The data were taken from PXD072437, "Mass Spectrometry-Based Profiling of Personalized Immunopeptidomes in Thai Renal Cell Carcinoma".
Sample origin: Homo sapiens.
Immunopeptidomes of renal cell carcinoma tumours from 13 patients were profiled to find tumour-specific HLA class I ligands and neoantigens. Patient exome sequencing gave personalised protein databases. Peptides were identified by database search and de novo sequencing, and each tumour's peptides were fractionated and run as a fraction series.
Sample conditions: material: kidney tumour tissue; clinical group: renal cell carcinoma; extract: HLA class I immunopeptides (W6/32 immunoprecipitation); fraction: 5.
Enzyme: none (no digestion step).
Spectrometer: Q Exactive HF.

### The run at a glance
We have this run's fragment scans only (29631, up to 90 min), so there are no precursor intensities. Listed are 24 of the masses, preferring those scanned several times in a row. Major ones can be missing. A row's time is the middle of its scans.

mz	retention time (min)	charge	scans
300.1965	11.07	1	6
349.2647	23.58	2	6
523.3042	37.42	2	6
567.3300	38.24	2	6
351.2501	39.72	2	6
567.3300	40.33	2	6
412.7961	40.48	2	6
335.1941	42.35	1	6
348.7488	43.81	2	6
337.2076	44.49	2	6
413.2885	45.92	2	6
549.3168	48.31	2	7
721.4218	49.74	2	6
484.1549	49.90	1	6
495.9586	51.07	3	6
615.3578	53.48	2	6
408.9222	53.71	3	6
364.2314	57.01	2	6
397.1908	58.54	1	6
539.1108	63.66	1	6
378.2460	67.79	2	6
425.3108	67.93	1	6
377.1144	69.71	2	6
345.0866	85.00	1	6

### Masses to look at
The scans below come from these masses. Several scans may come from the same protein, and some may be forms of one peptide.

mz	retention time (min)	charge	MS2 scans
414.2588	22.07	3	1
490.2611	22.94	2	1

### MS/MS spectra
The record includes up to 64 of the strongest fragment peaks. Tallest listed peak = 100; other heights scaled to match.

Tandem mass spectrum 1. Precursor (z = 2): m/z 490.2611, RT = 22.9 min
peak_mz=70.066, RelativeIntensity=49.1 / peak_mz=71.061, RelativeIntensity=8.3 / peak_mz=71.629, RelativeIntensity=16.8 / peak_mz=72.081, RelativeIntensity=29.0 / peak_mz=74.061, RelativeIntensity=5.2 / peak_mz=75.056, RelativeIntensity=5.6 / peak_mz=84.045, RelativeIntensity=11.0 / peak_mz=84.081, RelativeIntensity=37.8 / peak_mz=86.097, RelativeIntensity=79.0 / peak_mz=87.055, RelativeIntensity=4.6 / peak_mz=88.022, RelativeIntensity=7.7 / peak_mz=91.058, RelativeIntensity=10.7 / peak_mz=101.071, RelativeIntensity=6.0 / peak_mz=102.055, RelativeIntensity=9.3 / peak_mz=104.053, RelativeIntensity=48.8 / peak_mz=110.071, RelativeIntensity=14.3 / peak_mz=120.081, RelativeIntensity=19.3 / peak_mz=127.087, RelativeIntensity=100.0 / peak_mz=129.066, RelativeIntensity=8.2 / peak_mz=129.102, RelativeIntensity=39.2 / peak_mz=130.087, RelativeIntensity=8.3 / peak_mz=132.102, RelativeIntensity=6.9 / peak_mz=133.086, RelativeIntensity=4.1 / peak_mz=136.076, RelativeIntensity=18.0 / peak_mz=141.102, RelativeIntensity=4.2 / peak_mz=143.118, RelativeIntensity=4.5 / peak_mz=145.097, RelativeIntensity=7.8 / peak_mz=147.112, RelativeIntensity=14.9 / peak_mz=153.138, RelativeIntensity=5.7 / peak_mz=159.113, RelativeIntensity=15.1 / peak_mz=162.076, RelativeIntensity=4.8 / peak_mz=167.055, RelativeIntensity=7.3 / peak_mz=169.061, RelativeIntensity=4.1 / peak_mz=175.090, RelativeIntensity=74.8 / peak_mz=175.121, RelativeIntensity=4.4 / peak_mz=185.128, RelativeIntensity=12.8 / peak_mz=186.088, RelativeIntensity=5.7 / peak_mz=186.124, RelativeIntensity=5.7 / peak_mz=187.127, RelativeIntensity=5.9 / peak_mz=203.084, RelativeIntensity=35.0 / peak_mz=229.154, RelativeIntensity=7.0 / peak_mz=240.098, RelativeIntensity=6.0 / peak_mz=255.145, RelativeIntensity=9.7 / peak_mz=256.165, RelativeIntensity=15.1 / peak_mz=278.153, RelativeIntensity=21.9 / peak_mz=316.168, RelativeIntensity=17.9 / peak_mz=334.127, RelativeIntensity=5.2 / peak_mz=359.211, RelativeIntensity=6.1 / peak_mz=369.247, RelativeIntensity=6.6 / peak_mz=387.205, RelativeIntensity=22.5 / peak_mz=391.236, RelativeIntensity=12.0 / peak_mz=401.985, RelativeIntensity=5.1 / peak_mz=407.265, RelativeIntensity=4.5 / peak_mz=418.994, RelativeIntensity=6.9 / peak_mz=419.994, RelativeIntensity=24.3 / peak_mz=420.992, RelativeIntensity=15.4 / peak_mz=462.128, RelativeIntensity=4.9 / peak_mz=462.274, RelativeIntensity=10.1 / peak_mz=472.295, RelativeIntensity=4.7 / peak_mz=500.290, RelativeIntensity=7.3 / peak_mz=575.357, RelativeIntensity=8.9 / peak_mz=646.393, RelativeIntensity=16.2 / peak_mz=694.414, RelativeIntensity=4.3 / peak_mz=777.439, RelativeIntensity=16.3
Candidate peptides:
1) AMMAIAIMK (prob. 99%)
Interpreted peaks: 147.112 -> y1, 278.153 -> y2, 391.236 -> y3, 462.274 -> y4, 575.357 -> y5, 646.393 -> y6, 777.439 -> y7, 203.084 -> b2, 334.127 -> b3, 129.102 -> y1-H2O, 130.087 -> y1-NH3, 175.090 -> a2, 256.165 -> int AIA, 316.168 -> int MAI, 369.247 -> int AIAI, 387.205 -> int MAIA, 84.081 -> immonium K-NH3, 86.097 -> immonium L/I, 104.053 -> immonium M

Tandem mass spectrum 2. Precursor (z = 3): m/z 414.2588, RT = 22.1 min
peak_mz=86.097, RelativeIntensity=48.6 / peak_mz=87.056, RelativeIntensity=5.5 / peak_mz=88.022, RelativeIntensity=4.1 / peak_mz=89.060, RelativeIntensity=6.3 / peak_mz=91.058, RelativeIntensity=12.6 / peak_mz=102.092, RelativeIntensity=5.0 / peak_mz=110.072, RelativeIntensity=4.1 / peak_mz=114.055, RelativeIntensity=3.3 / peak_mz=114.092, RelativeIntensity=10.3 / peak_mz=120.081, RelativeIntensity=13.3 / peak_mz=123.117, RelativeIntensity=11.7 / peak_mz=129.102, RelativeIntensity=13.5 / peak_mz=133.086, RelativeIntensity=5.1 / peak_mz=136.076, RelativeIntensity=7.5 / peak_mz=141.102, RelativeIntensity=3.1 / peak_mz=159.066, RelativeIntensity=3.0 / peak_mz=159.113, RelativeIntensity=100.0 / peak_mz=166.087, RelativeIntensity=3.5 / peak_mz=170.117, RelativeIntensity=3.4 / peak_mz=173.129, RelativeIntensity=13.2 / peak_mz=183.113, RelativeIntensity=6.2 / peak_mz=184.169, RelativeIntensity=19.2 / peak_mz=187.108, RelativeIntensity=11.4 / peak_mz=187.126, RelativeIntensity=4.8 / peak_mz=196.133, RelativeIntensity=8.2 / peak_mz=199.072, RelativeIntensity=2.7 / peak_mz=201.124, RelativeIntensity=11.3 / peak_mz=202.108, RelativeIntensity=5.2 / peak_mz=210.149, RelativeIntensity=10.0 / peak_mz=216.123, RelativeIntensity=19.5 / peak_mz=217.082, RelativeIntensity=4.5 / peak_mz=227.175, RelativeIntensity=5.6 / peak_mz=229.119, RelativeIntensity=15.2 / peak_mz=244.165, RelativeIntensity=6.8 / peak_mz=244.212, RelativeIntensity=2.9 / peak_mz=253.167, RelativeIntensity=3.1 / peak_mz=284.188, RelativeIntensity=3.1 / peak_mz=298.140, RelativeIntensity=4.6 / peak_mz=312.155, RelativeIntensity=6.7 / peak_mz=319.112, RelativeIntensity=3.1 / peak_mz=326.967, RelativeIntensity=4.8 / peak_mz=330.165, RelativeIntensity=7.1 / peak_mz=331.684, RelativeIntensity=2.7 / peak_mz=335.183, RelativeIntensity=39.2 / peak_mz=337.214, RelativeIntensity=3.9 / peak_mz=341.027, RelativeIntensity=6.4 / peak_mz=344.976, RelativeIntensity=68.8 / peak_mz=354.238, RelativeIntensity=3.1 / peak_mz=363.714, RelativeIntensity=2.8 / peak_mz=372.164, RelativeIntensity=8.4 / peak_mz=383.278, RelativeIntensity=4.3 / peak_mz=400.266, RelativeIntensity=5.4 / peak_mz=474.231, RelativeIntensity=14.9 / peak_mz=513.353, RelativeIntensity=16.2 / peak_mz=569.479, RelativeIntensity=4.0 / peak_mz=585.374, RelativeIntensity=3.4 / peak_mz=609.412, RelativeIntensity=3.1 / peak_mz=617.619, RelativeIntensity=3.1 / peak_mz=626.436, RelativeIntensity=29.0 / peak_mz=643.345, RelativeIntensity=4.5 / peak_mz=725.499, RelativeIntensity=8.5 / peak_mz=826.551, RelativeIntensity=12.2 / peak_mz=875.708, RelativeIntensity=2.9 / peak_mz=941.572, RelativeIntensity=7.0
Candidate peptides:
1) SVLDTVLLRPK (prob. 99%)
Interpreted peaks: 244.165 -> y2, 400.266 -> y3, 513.353 -> y4, 626.436 -> y5, 725.499 -> y6, 826.551 -> y7, 941.572 -> y8, 187.108 -> b2, 129.102 -> y1-H2O, 609.412 -> y5-NH3, 159.113 -> a2, 312.155 -> int LDT-H2O, 330.165 -> int LDT, 383.278 -> int LLR, 86.097 -> immonium L/I

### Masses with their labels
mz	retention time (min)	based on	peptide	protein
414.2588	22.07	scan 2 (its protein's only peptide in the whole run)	SVLDTVLLRPK	CYLD (rests on one peptide)
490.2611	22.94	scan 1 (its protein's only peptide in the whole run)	AMMAIAIMK	SCAMP4 (rests on one peptide)